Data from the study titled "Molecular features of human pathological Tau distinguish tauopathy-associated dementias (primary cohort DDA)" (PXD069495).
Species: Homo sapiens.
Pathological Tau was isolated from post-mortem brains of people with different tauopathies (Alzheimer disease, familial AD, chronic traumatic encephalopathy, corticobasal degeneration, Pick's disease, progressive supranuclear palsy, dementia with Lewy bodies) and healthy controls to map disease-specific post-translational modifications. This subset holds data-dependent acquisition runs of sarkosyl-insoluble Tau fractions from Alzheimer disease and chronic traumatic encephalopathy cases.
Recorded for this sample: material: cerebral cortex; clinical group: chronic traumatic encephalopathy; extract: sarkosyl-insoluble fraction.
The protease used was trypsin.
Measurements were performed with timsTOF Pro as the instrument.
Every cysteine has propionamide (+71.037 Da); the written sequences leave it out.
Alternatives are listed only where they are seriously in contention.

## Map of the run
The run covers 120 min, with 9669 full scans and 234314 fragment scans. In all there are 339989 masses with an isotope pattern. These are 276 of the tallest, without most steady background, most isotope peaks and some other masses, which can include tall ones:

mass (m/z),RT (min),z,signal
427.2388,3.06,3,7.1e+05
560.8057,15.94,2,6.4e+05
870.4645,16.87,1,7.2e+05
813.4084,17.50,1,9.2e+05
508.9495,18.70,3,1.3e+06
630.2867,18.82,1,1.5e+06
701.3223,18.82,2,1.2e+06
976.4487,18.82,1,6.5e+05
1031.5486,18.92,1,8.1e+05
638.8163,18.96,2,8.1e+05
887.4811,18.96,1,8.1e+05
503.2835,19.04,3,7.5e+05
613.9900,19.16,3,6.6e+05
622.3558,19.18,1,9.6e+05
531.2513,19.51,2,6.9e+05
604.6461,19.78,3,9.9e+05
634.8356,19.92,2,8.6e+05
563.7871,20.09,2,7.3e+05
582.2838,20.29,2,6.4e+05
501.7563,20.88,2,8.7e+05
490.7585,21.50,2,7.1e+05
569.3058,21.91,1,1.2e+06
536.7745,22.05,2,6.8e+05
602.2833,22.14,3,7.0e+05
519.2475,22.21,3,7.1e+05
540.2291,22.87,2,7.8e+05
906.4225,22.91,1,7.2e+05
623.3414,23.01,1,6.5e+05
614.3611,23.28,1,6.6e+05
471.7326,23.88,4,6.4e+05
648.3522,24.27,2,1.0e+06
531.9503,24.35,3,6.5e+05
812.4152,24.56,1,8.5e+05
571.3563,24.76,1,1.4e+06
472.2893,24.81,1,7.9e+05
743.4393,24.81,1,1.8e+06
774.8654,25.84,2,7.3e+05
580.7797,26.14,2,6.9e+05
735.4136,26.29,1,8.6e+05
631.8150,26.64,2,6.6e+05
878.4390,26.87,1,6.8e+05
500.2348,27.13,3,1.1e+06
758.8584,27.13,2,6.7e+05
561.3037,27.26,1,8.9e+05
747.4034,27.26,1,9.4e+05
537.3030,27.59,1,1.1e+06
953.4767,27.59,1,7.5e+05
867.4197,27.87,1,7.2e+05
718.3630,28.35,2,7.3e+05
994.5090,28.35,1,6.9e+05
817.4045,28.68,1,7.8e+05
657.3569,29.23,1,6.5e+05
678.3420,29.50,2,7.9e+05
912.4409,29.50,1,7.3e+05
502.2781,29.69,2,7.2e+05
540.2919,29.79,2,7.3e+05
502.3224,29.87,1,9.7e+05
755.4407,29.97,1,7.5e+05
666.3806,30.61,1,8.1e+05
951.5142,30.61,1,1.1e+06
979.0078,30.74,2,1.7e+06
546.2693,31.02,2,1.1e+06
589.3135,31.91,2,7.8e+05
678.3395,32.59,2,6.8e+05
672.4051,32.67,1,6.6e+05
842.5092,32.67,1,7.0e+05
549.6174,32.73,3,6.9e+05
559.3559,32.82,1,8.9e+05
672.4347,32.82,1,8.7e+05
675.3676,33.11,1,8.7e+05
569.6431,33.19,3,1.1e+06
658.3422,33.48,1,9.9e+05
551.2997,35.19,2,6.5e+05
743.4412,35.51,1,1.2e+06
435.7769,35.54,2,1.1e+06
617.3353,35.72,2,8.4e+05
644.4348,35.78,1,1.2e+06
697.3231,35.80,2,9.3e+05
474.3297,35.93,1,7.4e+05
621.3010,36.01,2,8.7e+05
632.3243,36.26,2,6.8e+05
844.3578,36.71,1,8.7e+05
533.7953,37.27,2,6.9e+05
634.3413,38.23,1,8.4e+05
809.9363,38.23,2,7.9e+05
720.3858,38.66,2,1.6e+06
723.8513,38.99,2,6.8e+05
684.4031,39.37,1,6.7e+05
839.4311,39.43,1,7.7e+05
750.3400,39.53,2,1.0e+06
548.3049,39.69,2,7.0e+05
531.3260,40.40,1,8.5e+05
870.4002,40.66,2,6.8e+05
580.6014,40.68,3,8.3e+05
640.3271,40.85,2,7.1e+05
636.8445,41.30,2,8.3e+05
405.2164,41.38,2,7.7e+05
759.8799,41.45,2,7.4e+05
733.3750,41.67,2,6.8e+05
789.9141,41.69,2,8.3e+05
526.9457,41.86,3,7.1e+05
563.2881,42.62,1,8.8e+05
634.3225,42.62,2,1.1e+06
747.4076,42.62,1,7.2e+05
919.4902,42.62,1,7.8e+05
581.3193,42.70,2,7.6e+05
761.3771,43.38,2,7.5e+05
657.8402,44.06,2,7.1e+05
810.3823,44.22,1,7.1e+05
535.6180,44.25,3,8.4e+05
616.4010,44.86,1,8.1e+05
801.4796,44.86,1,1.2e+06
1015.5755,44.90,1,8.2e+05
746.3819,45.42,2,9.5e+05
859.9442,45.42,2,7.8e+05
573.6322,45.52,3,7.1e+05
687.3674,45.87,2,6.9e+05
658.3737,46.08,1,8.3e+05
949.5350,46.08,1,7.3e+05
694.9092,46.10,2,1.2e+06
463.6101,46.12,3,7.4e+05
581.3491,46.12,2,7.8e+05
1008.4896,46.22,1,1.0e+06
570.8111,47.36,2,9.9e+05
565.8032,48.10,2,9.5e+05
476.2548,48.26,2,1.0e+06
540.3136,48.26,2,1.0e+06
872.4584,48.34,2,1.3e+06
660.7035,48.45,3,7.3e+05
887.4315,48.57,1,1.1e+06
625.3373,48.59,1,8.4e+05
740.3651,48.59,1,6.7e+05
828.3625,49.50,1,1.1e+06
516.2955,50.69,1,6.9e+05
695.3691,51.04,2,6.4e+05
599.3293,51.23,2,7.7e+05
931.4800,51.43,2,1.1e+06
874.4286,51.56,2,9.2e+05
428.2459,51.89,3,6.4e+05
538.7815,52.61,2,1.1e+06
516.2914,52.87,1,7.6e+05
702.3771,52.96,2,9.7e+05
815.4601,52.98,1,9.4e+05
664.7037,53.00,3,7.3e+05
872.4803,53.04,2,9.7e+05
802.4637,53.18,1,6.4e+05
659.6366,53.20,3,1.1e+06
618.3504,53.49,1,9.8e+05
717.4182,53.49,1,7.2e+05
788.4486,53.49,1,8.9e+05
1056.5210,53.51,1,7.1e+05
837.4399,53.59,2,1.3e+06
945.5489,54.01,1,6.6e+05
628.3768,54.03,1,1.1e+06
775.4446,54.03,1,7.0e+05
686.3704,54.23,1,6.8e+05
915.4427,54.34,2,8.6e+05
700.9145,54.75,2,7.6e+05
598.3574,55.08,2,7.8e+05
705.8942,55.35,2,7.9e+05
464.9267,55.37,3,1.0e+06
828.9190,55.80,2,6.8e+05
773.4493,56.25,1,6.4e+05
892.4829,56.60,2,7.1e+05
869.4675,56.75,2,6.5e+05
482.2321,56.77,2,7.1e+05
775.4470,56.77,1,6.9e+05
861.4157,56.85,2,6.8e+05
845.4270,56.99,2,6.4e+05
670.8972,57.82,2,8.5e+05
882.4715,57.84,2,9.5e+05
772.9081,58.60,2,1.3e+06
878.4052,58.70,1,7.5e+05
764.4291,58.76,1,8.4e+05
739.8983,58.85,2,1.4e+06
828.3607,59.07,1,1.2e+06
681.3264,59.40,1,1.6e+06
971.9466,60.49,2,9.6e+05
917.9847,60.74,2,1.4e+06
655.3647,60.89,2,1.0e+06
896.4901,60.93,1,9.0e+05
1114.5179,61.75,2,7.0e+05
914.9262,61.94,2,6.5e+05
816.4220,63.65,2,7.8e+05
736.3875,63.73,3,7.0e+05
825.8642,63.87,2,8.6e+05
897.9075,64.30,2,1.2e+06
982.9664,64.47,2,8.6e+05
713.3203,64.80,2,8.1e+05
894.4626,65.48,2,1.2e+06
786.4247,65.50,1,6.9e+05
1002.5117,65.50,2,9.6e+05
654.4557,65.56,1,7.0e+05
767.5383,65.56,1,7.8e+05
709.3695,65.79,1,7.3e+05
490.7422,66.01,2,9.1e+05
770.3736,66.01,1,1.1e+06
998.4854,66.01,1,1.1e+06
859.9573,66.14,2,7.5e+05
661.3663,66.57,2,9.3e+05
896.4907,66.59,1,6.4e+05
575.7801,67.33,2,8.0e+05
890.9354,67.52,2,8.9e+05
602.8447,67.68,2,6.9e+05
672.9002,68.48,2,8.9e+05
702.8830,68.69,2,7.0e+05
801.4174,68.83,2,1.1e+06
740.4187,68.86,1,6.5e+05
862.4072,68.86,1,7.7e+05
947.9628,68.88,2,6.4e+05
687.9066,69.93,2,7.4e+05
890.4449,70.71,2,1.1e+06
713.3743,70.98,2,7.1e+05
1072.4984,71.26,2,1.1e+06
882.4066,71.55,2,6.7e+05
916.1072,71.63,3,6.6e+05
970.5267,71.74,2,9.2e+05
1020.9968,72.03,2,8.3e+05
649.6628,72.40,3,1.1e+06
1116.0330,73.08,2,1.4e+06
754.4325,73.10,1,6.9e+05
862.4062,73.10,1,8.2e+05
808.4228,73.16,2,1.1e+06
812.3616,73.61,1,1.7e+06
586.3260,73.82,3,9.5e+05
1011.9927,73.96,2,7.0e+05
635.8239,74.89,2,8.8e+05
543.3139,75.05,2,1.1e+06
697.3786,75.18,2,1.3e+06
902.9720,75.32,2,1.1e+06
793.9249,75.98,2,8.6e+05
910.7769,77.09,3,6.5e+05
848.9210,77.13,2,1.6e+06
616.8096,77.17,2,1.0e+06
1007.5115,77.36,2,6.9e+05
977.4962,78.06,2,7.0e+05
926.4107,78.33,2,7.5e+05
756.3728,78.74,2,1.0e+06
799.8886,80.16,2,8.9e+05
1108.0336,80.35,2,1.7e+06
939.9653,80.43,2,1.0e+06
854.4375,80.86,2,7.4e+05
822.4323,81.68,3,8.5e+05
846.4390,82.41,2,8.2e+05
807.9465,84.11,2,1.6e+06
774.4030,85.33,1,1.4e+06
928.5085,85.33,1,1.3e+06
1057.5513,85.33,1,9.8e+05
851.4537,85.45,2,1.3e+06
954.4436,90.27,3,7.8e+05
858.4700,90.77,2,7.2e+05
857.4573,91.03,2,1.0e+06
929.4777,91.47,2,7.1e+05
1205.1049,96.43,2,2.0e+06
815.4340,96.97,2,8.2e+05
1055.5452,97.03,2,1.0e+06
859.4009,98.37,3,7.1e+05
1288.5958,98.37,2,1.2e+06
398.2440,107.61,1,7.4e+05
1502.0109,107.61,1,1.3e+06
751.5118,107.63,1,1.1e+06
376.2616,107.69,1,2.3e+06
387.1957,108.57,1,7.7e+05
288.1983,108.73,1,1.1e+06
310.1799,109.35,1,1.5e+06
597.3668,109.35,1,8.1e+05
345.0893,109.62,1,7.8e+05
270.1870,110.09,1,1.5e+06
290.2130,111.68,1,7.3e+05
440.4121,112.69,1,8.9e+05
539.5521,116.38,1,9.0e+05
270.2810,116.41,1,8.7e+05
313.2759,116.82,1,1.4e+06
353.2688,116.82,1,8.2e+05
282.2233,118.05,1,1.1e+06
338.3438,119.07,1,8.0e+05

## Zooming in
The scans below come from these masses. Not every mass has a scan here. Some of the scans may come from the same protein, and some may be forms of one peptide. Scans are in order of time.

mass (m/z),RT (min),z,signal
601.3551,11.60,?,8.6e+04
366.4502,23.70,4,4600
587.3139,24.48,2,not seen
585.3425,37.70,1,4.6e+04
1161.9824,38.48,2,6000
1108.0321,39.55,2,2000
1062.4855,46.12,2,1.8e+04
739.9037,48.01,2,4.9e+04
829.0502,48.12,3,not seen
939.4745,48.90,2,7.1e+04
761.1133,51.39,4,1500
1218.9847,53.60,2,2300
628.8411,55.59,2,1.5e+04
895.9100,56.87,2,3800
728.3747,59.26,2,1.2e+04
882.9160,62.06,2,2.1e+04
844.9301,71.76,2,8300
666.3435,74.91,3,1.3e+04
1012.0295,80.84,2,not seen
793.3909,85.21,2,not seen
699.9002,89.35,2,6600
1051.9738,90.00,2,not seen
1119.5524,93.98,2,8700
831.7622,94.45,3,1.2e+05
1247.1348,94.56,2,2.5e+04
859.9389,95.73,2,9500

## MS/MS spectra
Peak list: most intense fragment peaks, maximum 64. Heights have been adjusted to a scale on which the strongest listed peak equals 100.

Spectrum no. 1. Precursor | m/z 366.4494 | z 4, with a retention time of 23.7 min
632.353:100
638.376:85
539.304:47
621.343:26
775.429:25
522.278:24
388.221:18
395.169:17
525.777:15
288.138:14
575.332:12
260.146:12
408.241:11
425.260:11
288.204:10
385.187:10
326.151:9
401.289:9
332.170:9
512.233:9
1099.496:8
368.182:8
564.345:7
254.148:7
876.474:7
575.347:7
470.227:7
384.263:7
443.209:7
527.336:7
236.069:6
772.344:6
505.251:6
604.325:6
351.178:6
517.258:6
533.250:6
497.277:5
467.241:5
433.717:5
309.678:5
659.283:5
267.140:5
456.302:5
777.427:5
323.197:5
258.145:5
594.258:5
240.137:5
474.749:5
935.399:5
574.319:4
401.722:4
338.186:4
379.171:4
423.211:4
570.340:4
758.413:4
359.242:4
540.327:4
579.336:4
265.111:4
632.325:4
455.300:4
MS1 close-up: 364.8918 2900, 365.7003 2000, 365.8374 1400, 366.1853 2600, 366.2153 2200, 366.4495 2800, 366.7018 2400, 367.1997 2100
Peptide candidates:
1. LEGISSTHVNHLR - 99%
Fragment assignments:
mz,ion
258.145,internal-GIS
288.204,y2
351.178,internal-HVN
388.221,y6++
408.241,y3-NH3
425.260,y3
517.258,y9-NH3++
522.278,y4-NH3
525.777,y9++
539.304,y4
621.343,y5-NH3
638.376,y5
758.413,y6-NH3
775.429,y6
876.474,y7

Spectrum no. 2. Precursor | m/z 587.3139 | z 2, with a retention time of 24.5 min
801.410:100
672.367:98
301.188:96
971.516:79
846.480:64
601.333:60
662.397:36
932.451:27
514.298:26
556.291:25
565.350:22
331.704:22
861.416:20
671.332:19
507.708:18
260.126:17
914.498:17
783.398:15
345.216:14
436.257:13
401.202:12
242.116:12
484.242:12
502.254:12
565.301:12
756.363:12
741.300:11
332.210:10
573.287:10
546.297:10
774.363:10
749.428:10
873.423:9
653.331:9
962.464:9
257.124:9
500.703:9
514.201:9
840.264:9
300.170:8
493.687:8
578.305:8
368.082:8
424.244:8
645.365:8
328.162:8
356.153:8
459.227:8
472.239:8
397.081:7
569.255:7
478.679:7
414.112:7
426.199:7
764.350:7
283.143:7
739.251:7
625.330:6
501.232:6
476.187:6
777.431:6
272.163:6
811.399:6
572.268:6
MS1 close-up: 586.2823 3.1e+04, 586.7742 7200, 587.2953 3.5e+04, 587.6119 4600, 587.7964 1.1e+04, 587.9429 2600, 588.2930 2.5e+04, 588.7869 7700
Peptide candidates:
1. GTTIEWLEPK - 25%
Fragment assignments:
mz,ion
242.116,b3-H2O
260.126,b3
484.242,b5-H2O
502.254,b5
578.305,p-H2O++
672.367,y5
783.398,b7-H2O
801.410,b7
914.498,y7

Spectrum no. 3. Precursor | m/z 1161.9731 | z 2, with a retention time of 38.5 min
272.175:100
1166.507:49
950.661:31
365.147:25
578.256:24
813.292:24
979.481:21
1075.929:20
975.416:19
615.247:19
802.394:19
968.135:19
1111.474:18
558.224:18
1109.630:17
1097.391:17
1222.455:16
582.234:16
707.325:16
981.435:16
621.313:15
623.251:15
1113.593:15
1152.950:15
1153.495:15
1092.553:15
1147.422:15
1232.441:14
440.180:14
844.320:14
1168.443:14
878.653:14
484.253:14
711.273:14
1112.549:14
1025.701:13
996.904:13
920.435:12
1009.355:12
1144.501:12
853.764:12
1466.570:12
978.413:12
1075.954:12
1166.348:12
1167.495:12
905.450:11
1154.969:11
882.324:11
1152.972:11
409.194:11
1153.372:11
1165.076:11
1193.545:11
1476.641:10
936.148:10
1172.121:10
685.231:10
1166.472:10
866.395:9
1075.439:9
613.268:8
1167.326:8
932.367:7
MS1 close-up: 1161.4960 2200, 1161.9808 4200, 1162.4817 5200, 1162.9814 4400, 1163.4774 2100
Peptide candidates:
1. (ac)-MEAPSGSEPGGDGAGDCAHPDPR - 90%
Fragment assignments:
mz,ion
272.175,y2
484.253,y4
558.224,b5
615.247,b6
621.313,y5
866.395,y7
975.416,y20++
981.435,y8
1075.439,y22++
1152.972,p-H2O++
1166.507,y11

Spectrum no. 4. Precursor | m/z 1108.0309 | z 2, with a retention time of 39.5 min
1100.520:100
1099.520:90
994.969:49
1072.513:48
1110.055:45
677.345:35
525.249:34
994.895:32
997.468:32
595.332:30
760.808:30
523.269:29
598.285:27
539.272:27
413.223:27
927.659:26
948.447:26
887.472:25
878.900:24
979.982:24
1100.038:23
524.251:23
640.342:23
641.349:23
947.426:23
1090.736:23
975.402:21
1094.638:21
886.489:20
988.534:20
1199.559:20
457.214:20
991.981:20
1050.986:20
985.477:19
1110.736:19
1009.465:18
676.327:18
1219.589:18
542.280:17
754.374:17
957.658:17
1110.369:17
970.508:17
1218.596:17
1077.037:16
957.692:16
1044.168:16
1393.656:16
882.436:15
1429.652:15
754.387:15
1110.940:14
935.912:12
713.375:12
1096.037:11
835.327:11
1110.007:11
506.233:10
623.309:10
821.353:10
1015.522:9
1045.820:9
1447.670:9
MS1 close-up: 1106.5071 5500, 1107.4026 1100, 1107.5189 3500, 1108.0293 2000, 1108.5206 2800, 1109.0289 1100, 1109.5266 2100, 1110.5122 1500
Peptide candidates:
1. GAQVNAVNQN(deam)GCTPLHYAASK - 55%
Fragment assignments:
mz,ion
523.269,b6-H2O
524.251,b6-NH3
539.272,y5
623.309,b7-NH3
640.342,b7
754.387,b8
882.436,b9
886.489,y8
947.426,b18-NH3++
970.508,y9-NH3
979.982,y18++
997.468,b10
1099.520,p-NH3++
1218.596,y11
1219.589,y11 isotope

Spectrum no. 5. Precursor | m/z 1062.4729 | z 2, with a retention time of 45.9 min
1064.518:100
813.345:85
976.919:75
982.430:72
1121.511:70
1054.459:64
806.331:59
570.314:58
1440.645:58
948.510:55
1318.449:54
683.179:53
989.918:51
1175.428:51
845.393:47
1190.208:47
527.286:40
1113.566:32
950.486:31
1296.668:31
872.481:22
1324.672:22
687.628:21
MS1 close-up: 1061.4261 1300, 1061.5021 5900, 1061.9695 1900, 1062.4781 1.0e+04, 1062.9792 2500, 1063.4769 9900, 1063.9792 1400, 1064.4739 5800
Peptide candidates: not identified

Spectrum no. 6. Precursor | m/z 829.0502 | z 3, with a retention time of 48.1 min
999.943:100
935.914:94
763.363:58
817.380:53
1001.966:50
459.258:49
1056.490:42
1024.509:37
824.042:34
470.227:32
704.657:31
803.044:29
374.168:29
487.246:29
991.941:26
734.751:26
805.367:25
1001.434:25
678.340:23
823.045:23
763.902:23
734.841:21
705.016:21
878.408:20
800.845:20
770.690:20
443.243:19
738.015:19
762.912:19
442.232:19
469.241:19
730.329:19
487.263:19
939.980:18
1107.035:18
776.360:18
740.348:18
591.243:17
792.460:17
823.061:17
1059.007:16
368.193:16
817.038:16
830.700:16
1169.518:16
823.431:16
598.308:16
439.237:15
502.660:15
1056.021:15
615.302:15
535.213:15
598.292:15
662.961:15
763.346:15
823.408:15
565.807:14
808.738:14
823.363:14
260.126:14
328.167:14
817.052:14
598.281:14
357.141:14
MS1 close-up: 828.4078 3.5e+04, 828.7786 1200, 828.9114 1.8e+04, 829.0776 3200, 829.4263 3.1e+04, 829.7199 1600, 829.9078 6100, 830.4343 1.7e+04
Peptide candidates:
1. ASTNIQDTEGNTPLHLACDEER - 90%
Fragment assignments:
mz,ion
260.126,b3
357.141,b4-NH3
374.168,b4
459.258,a5
469.241,b5-H2O
470.227,b5-NH3
487.246,b5
598.281,b6-NH3
615.302,b6
730.329,b7
734.841,y12++
763.363,y13++
776.360,y20+++
805.367,y21+++
823.045,p-H2O+++
823.363,p-NH3+++
878.408,y15++
935.914,y16++
999.943,y17++
1056.490,y18++

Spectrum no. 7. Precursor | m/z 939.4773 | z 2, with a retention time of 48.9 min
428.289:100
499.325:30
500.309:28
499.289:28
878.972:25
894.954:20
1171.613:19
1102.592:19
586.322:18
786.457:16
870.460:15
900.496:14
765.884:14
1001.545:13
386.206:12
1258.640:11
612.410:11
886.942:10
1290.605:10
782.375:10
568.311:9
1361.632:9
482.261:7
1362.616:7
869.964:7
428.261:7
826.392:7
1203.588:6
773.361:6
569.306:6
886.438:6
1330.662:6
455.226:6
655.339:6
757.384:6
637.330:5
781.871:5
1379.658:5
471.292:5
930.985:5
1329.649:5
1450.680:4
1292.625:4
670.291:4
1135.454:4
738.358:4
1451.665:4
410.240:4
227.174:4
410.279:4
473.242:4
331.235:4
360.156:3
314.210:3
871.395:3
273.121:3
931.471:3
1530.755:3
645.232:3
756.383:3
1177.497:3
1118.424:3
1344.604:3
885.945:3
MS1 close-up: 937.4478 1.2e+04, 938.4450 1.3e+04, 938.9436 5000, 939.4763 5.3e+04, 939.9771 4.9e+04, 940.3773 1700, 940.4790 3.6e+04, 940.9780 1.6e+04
Peptide candidates: unassigned

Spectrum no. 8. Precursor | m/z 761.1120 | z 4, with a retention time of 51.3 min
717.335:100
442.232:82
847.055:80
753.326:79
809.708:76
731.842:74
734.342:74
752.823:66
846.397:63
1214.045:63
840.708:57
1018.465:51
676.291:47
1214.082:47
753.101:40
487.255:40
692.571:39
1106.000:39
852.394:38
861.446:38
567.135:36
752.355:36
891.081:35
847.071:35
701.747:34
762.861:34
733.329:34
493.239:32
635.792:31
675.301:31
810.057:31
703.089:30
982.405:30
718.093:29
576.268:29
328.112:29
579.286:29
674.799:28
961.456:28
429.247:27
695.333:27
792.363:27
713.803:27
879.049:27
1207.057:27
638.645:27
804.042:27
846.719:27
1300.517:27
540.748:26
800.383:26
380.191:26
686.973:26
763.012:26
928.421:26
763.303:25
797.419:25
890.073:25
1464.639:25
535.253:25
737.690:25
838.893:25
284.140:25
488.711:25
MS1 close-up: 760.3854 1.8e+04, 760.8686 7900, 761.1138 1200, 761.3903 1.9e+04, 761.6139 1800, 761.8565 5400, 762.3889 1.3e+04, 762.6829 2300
Peptide candidates:
1. ASTNIQDTEGNTPLHLACDEERVEEAK - 90%
Fragment assignments:
mz,ion
487.255,b5
675.301,y11++
731.842,y12++
737.690,y19+++
800.383,y13++
809.708,y21+++
852.394,y22+++
890.073,y23+++
1018.465,b19-NH3++
1106.000,y19++
1214.045,y21++

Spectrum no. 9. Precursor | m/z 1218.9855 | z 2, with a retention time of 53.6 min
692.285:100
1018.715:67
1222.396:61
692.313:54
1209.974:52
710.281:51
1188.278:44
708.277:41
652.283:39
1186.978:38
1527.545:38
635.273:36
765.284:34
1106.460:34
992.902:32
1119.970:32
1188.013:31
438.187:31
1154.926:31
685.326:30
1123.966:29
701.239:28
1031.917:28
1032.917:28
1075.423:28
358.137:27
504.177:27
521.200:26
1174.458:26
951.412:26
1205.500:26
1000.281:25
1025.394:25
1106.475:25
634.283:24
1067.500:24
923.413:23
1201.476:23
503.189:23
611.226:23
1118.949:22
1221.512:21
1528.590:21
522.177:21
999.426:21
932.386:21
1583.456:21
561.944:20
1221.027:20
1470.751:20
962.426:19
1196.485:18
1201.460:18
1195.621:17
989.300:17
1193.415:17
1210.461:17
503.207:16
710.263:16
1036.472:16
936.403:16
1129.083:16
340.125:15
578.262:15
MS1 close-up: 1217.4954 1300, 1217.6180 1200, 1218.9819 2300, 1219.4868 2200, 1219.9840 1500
Peptide candidates:
1. SNSSYLGSDEM(ox)GSGDELPCDMR - 60%
Fragment assignments:
mz,ion
358.137,b4-H2O
521.200,b5-H2O
522.177,b5-NH3
634.283,b6-H2O
635.273,b6-NH3
652.283,b6
692.285,y5
1106.460,y9
1186.978,p-CH4SO++
1209.974,p-H2O++
1210.461,p-NH3++

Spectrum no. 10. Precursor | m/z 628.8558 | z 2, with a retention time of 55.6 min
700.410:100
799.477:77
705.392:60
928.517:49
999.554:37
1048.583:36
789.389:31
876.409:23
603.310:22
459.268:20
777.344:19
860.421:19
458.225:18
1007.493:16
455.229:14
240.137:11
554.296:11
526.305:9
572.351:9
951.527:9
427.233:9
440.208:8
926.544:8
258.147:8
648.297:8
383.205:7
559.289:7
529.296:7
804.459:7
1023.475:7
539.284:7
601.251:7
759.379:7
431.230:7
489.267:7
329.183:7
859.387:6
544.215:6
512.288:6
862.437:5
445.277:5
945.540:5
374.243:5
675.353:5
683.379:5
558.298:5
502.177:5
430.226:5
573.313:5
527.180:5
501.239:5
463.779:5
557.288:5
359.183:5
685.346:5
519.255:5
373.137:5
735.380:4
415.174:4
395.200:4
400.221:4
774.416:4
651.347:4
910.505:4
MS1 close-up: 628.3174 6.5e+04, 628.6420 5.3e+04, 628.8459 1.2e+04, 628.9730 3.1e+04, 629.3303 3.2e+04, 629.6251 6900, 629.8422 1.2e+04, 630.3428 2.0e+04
Peptide candidates:
1. GSLAEVAGLQVGR - 99%
Fragment assignments:
mz,ion
240.137,b3-H2O
258.147,b3
329.183,b4
430.226,a5
440.208,b5-H2O
458.225,b5
459.268,y4
529.296,a6
539.284,b6-H2O
557.288,b6
572.351,y5
683.379,y7-NH3
685.346,b8
700.410,y7
799.477,y8
910.505,y9-H2O
928.517,y9
999.554,y10

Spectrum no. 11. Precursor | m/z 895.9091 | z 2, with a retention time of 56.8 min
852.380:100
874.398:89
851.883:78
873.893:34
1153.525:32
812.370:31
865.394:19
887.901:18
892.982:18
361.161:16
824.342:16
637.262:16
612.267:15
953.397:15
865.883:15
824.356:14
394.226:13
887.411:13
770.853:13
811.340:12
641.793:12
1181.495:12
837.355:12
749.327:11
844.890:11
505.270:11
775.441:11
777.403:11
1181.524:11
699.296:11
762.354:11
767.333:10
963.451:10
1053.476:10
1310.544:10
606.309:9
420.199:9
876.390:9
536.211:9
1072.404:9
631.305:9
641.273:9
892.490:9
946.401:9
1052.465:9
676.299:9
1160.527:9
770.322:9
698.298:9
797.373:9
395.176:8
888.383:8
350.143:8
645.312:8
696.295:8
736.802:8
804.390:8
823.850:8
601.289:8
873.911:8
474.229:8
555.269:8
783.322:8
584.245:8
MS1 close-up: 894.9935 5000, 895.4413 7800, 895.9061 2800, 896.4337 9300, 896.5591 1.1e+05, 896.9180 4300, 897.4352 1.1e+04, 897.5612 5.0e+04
Peptide candidates: unassigned
Some peaks fit a peptide that may have been co-isolated: FSDYVEVADAQDYDR/2 at m/z 896.89, with b5 612.267, y5 696.295, y6 767.333, y8 953.397, y9 1052.465

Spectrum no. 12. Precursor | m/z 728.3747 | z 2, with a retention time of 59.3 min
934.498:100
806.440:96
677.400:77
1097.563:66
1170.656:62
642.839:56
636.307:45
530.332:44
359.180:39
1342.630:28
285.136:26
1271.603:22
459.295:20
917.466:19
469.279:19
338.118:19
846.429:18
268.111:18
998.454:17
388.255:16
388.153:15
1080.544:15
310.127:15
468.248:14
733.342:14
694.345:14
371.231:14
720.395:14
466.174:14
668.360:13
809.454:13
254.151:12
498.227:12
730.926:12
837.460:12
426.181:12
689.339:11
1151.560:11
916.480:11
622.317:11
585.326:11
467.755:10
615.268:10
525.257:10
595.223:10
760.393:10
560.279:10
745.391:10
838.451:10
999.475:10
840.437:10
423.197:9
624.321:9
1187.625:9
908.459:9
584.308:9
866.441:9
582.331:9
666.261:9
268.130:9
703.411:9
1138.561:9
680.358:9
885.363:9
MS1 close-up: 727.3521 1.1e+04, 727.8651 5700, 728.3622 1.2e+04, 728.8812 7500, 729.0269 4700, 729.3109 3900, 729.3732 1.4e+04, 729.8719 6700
Peptide candidates:
1. IACYQEFAAQLK - 99%
Fragment assignments:
mz,ion
338.118,internal-CY
359.180,b3
371.231,y3-NH3
388.255,y3
459.295,y4
466.174,internal-CYQ
467.755,y8++
530.332,y5
636.307,y10++
677.400,y6
806.440,y7
916.480,y8-H2O
917.466,y8-NH3
934.498,y8
1080.544,y9-NH3
1097.563,y9
1271.603,y10
1342.630,y11

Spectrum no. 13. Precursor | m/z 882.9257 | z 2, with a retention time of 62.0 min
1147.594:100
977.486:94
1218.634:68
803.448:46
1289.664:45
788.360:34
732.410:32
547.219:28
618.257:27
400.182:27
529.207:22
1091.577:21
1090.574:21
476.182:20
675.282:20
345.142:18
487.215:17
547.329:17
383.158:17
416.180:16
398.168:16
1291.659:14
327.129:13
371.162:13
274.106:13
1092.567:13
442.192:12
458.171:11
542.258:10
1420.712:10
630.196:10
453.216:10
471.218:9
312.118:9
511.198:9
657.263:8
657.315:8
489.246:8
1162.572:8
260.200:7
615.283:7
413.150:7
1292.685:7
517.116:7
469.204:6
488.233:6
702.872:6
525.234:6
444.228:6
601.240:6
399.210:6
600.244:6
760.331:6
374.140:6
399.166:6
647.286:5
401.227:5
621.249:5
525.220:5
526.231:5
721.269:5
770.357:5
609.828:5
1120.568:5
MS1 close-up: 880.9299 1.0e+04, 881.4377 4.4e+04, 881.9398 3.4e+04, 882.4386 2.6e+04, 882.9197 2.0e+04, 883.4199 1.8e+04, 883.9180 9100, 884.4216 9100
Peptide candidates:
1. GSEAMAAGLCAGQCILK - 99%
Fragment assignments:
mz,ion
260.200,y2
274.106,b3
327.129,b4-H2O
345.142,b4
458.171,b5-H2O
476.182,b5
489.246,y8++
529.207,b6-H2O
547.219,b6
547.329,y4
600.244,b7-H2O
609.828,y11++
618.257,b7
647.286,a8
657.263,b8-H2O
675.282,b8
732.410,y6
770.357,b9-H2O
788.360,b9
803.448,y7
977.486,y8
1090.574,y9
1091.577,y9 isotope
1147.594,y10
1218.634,y11
1289.664,y12
1420.712,y13

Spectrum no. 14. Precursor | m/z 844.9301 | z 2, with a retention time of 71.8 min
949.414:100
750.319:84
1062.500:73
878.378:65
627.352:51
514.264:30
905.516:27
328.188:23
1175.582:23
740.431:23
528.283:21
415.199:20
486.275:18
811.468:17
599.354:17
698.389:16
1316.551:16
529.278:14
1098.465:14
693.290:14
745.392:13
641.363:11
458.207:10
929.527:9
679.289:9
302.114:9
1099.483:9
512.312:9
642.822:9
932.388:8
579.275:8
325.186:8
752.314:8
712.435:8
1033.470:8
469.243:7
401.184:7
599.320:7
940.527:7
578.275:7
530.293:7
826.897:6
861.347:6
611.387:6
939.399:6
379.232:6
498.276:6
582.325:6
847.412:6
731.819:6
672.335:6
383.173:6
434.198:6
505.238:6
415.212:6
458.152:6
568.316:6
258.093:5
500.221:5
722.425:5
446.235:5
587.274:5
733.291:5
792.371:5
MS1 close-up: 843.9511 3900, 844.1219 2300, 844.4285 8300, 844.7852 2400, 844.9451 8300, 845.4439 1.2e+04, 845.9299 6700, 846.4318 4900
Peptide candidates:
1. LVDWLLAQGDCQTR - 99%
Fragment assignments:
mz,ion
302.114,internal-DW
328.188,b3
401.184,internal-VDW
415.199,internal-DWL
514.264,b4
528.283,internal-DWLL
578.275,y4
599.354,a5
627.352,b5
672.335,y11-H2O++
693.290,y5
712.435,a6
722.425,b6-H2O
733.291,y6-NH3
740.431,b6
750.319,y6
811.468,b7
861.347,y7-NH3
878.378,y7
932.388,y8-NH3
949.414,y8
1062.500,y9
1175.582,y10

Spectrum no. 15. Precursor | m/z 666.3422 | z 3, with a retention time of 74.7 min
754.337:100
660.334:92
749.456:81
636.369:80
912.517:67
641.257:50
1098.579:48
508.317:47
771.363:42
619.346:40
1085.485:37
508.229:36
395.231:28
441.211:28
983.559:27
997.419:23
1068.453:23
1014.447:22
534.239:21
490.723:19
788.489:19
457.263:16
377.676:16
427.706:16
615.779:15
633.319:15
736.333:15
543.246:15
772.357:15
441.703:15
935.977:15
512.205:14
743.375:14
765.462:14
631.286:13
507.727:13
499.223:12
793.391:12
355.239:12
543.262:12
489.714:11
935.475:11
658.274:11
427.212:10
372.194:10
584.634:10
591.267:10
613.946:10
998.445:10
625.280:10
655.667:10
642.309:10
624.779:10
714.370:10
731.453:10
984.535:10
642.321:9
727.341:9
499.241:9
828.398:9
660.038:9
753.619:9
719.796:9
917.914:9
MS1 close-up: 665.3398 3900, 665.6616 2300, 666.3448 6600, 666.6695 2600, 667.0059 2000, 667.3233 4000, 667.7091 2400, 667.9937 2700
Peptide candidates:
1. QEDREIQDAYLQLFTK - 99%
Fragment assignments:
mz,ion
377.676,b6-NH3++
395.231,y3
441.211,b7-H2O++
441.703,b7-NH3++
507.727,b8++
508.317,y4
512.205,b4-NH3
534.239,b9-H2O++
543.246,b9++
615.779,b10-H2O++
619.346,y5-NH3
624.779,b10++
625.280,b10++ isotope
636.369,y5
641.257,b5-NH3
658.274,b5
660.334,p-H2O+++
731.453,y6-H2O
736.333,b12-H2O++
749.456,y6
754.337,b6-NH3
771.363,b6
912.517,y7
983.559,y8
997.419,b8-NH3
1014.447,b8
1068.453,b9-NH3
1085.485,b9
1098.579,y9

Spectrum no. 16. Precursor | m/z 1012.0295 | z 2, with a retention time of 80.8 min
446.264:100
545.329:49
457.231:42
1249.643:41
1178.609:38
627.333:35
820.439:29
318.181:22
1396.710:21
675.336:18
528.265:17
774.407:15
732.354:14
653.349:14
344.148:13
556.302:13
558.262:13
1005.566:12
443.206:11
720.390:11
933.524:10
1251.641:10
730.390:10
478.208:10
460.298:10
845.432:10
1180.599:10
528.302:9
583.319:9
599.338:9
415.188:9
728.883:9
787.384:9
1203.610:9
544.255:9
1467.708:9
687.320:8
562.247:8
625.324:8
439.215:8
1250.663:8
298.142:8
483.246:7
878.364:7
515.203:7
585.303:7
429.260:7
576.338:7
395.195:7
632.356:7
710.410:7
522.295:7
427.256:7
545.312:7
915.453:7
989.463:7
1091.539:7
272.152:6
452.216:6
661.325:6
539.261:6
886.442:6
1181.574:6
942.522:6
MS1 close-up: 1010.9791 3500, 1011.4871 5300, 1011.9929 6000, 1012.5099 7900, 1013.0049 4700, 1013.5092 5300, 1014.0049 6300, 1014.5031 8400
Peptide candidates:
1. VIEDVAFACALTSSVPTTK - 99%
Fragment assignments:
mz,ion
318.181,internal-VAF
344.148,internal-EDV
439.215,b4-H2O
446.264,y4
457.231,b4
528.302,y5-NH3
545.329,y5
556.302,b5
599.338,a6
625.324,y12++
627.333,b6
632.356,y6
774.407,b7
820.439,y8
845.432,b8
933.524,y9
1178.609,y11
1203.610,b11
1249.643,y12
1396.710,y13

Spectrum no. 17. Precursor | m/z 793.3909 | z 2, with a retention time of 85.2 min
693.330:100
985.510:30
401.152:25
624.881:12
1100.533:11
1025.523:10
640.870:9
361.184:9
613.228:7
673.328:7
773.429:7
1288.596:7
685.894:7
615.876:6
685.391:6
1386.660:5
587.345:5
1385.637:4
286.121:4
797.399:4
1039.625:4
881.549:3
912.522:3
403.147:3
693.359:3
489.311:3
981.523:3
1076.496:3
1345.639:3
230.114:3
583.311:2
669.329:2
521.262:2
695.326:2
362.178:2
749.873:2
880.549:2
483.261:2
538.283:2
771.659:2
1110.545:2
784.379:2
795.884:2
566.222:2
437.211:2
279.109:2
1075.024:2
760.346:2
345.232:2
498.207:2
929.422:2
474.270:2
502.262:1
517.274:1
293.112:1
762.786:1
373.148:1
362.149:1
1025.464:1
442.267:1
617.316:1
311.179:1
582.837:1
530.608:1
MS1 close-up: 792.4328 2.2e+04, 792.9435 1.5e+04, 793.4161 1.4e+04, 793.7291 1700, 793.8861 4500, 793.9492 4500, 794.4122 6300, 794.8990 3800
Peptide candidates:
1. SLPGMDPDWLIGER - 99%
Fragment assignments:
mz,ion
286.121,internal-PGM
361.184,y3
474.270,y4
587.345,y5
613.228,internal-PGMDPD
693.330,y12++
749.873,y13++
773.429,y6
784.379,p-H2O++
985.510,y8
1100.533,y9
1288.596,y11
1385.637,y12

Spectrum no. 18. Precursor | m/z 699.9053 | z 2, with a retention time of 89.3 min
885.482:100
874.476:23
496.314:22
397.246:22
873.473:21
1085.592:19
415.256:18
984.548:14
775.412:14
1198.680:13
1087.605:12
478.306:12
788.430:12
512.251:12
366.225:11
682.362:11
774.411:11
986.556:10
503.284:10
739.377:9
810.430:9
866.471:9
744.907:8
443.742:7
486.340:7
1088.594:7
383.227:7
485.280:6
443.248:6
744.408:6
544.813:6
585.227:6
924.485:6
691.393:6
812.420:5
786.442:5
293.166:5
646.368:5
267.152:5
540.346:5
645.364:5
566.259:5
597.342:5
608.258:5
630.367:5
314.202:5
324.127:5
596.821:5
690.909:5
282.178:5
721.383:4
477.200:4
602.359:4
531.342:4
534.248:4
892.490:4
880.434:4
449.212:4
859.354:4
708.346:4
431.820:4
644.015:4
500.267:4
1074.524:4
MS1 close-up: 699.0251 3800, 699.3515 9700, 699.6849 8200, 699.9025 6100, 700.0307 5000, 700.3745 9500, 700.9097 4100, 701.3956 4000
Peptide candidates:
1. SILTVPWVELGGK - 99%
Fragment assignments:
mz,ion
293.166,y6-NH3++
314.202,b3
397.246,b4-H2O
415.256,b4
443.248,y8++
485.280,y5-H2O
496.314,b5-H2O
503.284,y5
512.251,internal-PWVE
602.359,y6
690.909,p-H2O++
691.393,p-NH3++
788.430,y7
885.482,y8
984.548,y9
1085.592,y10
1198.680,y11
Likely also present: M(ox)TDIMTEGITIVEDINKR/3 at m/z 699.02, with b4 477.200, y5 645.364, y6 774.411, y7 873.473, y8 986.556, y9 1087.605

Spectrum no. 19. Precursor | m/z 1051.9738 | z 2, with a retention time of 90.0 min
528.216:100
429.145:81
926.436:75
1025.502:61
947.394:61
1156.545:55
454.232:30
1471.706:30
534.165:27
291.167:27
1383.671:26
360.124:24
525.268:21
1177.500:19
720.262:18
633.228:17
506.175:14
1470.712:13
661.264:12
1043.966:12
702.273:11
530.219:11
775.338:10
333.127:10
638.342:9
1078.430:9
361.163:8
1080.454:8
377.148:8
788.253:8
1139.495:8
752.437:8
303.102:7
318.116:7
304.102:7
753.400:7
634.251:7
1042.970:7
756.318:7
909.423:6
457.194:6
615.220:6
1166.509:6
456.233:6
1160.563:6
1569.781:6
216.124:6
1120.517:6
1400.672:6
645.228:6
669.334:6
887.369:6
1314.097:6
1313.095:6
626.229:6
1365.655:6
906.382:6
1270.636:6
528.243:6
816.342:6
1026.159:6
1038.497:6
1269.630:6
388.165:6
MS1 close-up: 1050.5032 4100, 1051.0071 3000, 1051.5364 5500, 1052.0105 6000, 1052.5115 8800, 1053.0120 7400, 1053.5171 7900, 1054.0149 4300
Peptide candidates:
1. (ac)-MEGCVSNLMVCNLAYSGK - 99%
Fragment assignments:
mz,ion
291.167,y3
303.102,b2
360.124,b3
388.165,internal-VCN
454.232,y4
506.175,a4
525.268,y5
534.165,b4
615.220,b5-H2O
633.228,b5
638.342,y6
720.262,b6
909.423,y8-NH3
926.436,y8
947.394,b8
1025.502,y9
1042.970,p-H2O++
1078.430,b9
1156.545,y10
1177.500,b10
1269.630,y11
1270.636,y11 isotope
1365.655,y12-H2O
1383.671,y12
1470.712,y13
1569.781,y14

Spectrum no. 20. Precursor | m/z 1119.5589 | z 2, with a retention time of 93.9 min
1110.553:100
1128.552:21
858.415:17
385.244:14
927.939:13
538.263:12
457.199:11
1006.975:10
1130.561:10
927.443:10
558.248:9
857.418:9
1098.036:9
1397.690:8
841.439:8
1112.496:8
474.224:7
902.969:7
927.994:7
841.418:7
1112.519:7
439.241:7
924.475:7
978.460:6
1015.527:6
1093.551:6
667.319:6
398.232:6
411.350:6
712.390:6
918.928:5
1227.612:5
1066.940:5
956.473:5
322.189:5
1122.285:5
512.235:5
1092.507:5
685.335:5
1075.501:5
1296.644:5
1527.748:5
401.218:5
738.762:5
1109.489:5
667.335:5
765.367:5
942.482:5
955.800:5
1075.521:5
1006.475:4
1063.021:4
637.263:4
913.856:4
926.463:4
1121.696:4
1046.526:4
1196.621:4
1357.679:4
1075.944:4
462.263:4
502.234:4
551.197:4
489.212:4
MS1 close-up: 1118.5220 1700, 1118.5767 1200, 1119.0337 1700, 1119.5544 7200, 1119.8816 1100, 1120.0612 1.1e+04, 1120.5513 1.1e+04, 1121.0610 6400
Peptide candidates:
1. LLGTPTEETWPGVTAFSEFR - 99%
Fragment assignments:
mz,ion
322.189,y2
385.244,b4
538.263,y4
667.319,y5-H2O
685.335,y5
712.390,b7
841.439,b8
857.418,y7
918.928,y16-NH3++
924.475,b9-H2O
927.443,y16++
927.939,y16++ isotope
942.482,b9
1006.475,y18++
1006.975,y18++ isotope
1063.021,y19++
1110.553,y10
1128.552,b10
1296.644,y11
1397.690,y12

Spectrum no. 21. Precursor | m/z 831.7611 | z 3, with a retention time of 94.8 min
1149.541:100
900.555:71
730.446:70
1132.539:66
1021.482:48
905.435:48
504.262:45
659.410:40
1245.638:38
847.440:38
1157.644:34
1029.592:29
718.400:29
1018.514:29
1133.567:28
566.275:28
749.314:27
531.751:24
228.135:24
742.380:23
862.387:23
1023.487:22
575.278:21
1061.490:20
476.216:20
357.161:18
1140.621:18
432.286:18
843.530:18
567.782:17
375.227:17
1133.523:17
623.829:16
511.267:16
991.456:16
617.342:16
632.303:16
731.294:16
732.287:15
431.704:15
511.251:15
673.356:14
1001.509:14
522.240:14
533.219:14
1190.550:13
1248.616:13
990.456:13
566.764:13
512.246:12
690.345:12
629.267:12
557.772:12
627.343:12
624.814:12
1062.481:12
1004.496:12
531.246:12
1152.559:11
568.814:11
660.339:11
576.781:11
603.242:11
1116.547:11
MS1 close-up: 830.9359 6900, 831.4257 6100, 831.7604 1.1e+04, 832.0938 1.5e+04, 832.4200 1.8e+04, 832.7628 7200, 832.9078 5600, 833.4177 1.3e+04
Peptide candidates:
1. AGVLSQADYLNLVQCETLEDLK - 99%
Fragment assignments:
mz,ion
228.135,b3
375.227,y3
504.262,y4
511.251,y8++
566.275,y9-H2O++
566.764,y9-NH3++
575.278,y9++
617.342,y5
624.814,y10++
627.343,b7
718.400,y6
742.380,b8
847.440,y7
905.435,b9
1001.509,b10-NH3
1018.514,b10
1021.482,y8
1132.539,y9-NH3
1133.567,y19++
1149.541,y9
1245.638,b12
1248.616,y10

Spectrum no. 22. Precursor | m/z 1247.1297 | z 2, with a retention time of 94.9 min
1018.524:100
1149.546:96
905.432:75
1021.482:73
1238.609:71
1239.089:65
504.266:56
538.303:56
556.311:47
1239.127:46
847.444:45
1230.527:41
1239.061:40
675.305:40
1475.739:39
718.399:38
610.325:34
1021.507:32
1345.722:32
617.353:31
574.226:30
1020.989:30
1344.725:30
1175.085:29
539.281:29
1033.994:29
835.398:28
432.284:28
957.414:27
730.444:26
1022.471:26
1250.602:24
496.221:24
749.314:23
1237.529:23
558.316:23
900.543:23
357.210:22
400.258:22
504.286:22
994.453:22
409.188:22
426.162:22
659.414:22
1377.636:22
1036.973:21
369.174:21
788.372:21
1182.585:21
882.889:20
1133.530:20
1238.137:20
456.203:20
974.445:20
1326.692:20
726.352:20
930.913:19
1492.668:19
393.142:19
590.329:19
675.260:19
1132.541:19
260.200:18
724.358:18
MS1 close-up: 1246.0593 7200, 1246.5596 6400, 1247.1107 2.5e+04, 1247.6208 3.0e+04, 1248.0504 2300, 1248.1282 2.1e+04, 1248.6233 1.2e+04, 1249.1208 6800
The same neutral mass as scan 21, at another charge and at about the same time. Shared peaks include scan 21's b9, b10, y4, y5, y6, y7, y8 and y9.
Peptide candidates:
1. AGVLSQADYLNLVQCETLEDLK - 99%
Fragment assignments:
mz,ion
260.200,y2
357.210,y3-H2O
504.266,y4
504.286,internal-YLNL
538.303,b6-H2O
539.281,b6-NH3
556.311,b6
610.325,b7-NH3
617.353,y5
718.399,y6
724.358,b8-H2O
847.444,y7
905.432,b9
1018.524,b10
1021.482,y8
1149.546,y9
1238.137,p-H2O++
1238.609,p-NH3++
1326.692,b13-H2O
1344.725,b13
1345.722,b13 isotope
1475.739,y12

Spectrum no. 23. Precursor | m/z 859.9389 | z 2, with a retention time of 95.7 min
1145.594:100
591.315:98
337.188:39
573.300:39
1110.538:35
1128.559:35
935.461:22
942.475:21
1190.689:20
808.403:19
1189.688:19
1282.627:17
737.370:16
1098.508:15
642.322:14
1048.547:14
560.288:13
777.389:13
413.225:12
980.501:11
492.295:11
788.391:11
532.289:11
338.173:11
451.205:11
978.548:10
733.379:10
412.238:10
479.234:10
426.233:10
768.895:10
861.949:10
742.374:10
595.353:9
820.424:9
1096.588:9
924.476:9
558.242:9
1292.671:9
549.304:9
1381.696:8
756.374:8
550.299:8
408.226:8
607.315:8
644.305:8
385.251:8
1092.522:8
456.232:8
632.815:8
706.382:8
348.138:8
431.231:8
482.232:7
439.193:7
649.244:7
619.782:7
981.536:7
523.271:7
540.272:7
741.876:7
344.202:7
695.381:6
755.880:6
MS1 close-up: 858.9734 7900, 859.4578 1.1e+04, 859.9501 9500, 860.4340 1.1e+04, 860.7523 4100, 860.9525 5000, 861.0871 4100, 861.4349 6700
Against scan 20, the neutral mass is about 519.24 Da lighter. The peaks in common include scan 20's b4, b9 and b10. Shifted by that mass: scan 20's y7 to 338.173 (y3 here), y10 to 591.315 (y6 here), y11 to 777.389 (y7 here).
Peptide candidates:
1. LLGTPTEETWPGVTAF - 90%
Fragment assignments:
mz,ion
338.173,y3
385.251,b4
426.233,internal-PGVTA
558.242,internal-PTEET
573.300,y6-H2O
591.315,y6
777.389,y7
924.476,b9-H2O
942.475,b9
1110.538,b10-H2O
1128.559,b10
1282.627,b12
1381.696,b13

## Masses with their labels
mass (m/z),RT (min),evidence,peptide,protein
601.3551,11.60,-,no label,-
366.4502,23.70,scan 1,LEGISSTHVNHLR,SH3GLB2
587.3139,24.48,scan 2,GTTIEWLEPK (only a guess),"OSBPL11, if the peptide is right"
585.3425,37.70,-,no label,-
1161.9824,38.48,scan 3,(ac)-MEAPSGSEPGGDGAGDCAHPDPR,PREX1
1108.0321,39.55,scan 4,GAQVNAVNQN(deam)GCTPLHYAASK (uncertain),"PSMD10, if the peptide is right"
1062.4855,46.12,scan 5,no label,-
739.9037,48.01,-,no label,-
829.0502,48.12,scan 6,ASTNIQDTEGNTPLHLACDEER,PSMD10
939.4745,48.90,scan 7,no label,-
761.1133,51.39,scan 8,ASTNIQDTEGNTPLHLACDEERVEEAK,PSMD10
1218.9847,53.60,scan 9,SNSSYLGSDEM(ox)GSGDELPCDMR (uncertain),"PREX1, if the peptide is right"
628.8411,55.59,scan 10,GSLAEVAGLQVGR,PREX1
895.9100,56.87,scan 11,no label,-
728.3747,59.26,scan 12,IACYQEFAAQLK,PREX1
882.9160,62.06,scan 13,GSEAMAAGLCAGQCILK,PREX1
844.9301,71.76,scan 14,LVDWLLAQGDCQTR,PREX1
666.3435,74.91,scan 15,QEDREIQDAYLQLFTK,PREX1
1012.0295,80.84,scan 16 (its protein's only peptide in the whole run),VIEDVAFACALTSSVPTTK,HLTF (rests on one peptide)
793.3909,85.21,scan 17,SLPGMDPDWLIGER,SH3GLB2
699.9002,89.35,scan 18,SILTVPWVELGGK,OSBPL11
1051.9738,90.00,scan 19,(ac)-MEGCVSNLMVCNLAYSGK,PSMD10
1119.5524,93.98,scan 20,LLGTPTEETWPGVTAFSEFR,CDK18
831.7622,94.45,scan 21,AGVLSQADYLNLVQCETLEDLK,ATP6V0D1
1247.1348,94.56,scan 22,AGVLSQADYLNLVQCETLEDLK,ATP6V0D1
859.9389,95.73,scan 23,LLGTPTEETWPGVTAF,CDK18

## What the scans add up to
- Scans 1 and 17: 2 peptides of Endophilin-B2 (SH3GLB2, Q9NR46). These scans cover residues 239-251 and 366-379 of its 395 residues.
- Scans 3, 10, 12, 13, 14 and 15: 6 peptides of Phosphatidylinositol 3,4,5-trisphosphate-dependent Rac exchanger 1 protein (PREX1, Q8TCU6). These scans cover residues 1-23, 548-561, 654-666, 737-753, 934-945 and 1070-1085 of its 1659 residues. Scan 9 may belong here too.
- Scans 6, 8 and 19: 3 peptides of 26S proteasome non-ATPase regulatory subunit 10 (PSMD10, O75832). These scans cover residues 1-18 and 163-189 of its 226 residues. Scan 4 may belong here too.
- Scans 20 and 23: 2 peptides of Cyclin-dependent kinase 18 (CDK18, Q07002). These scans cover residues 356-375 of its 474 residues.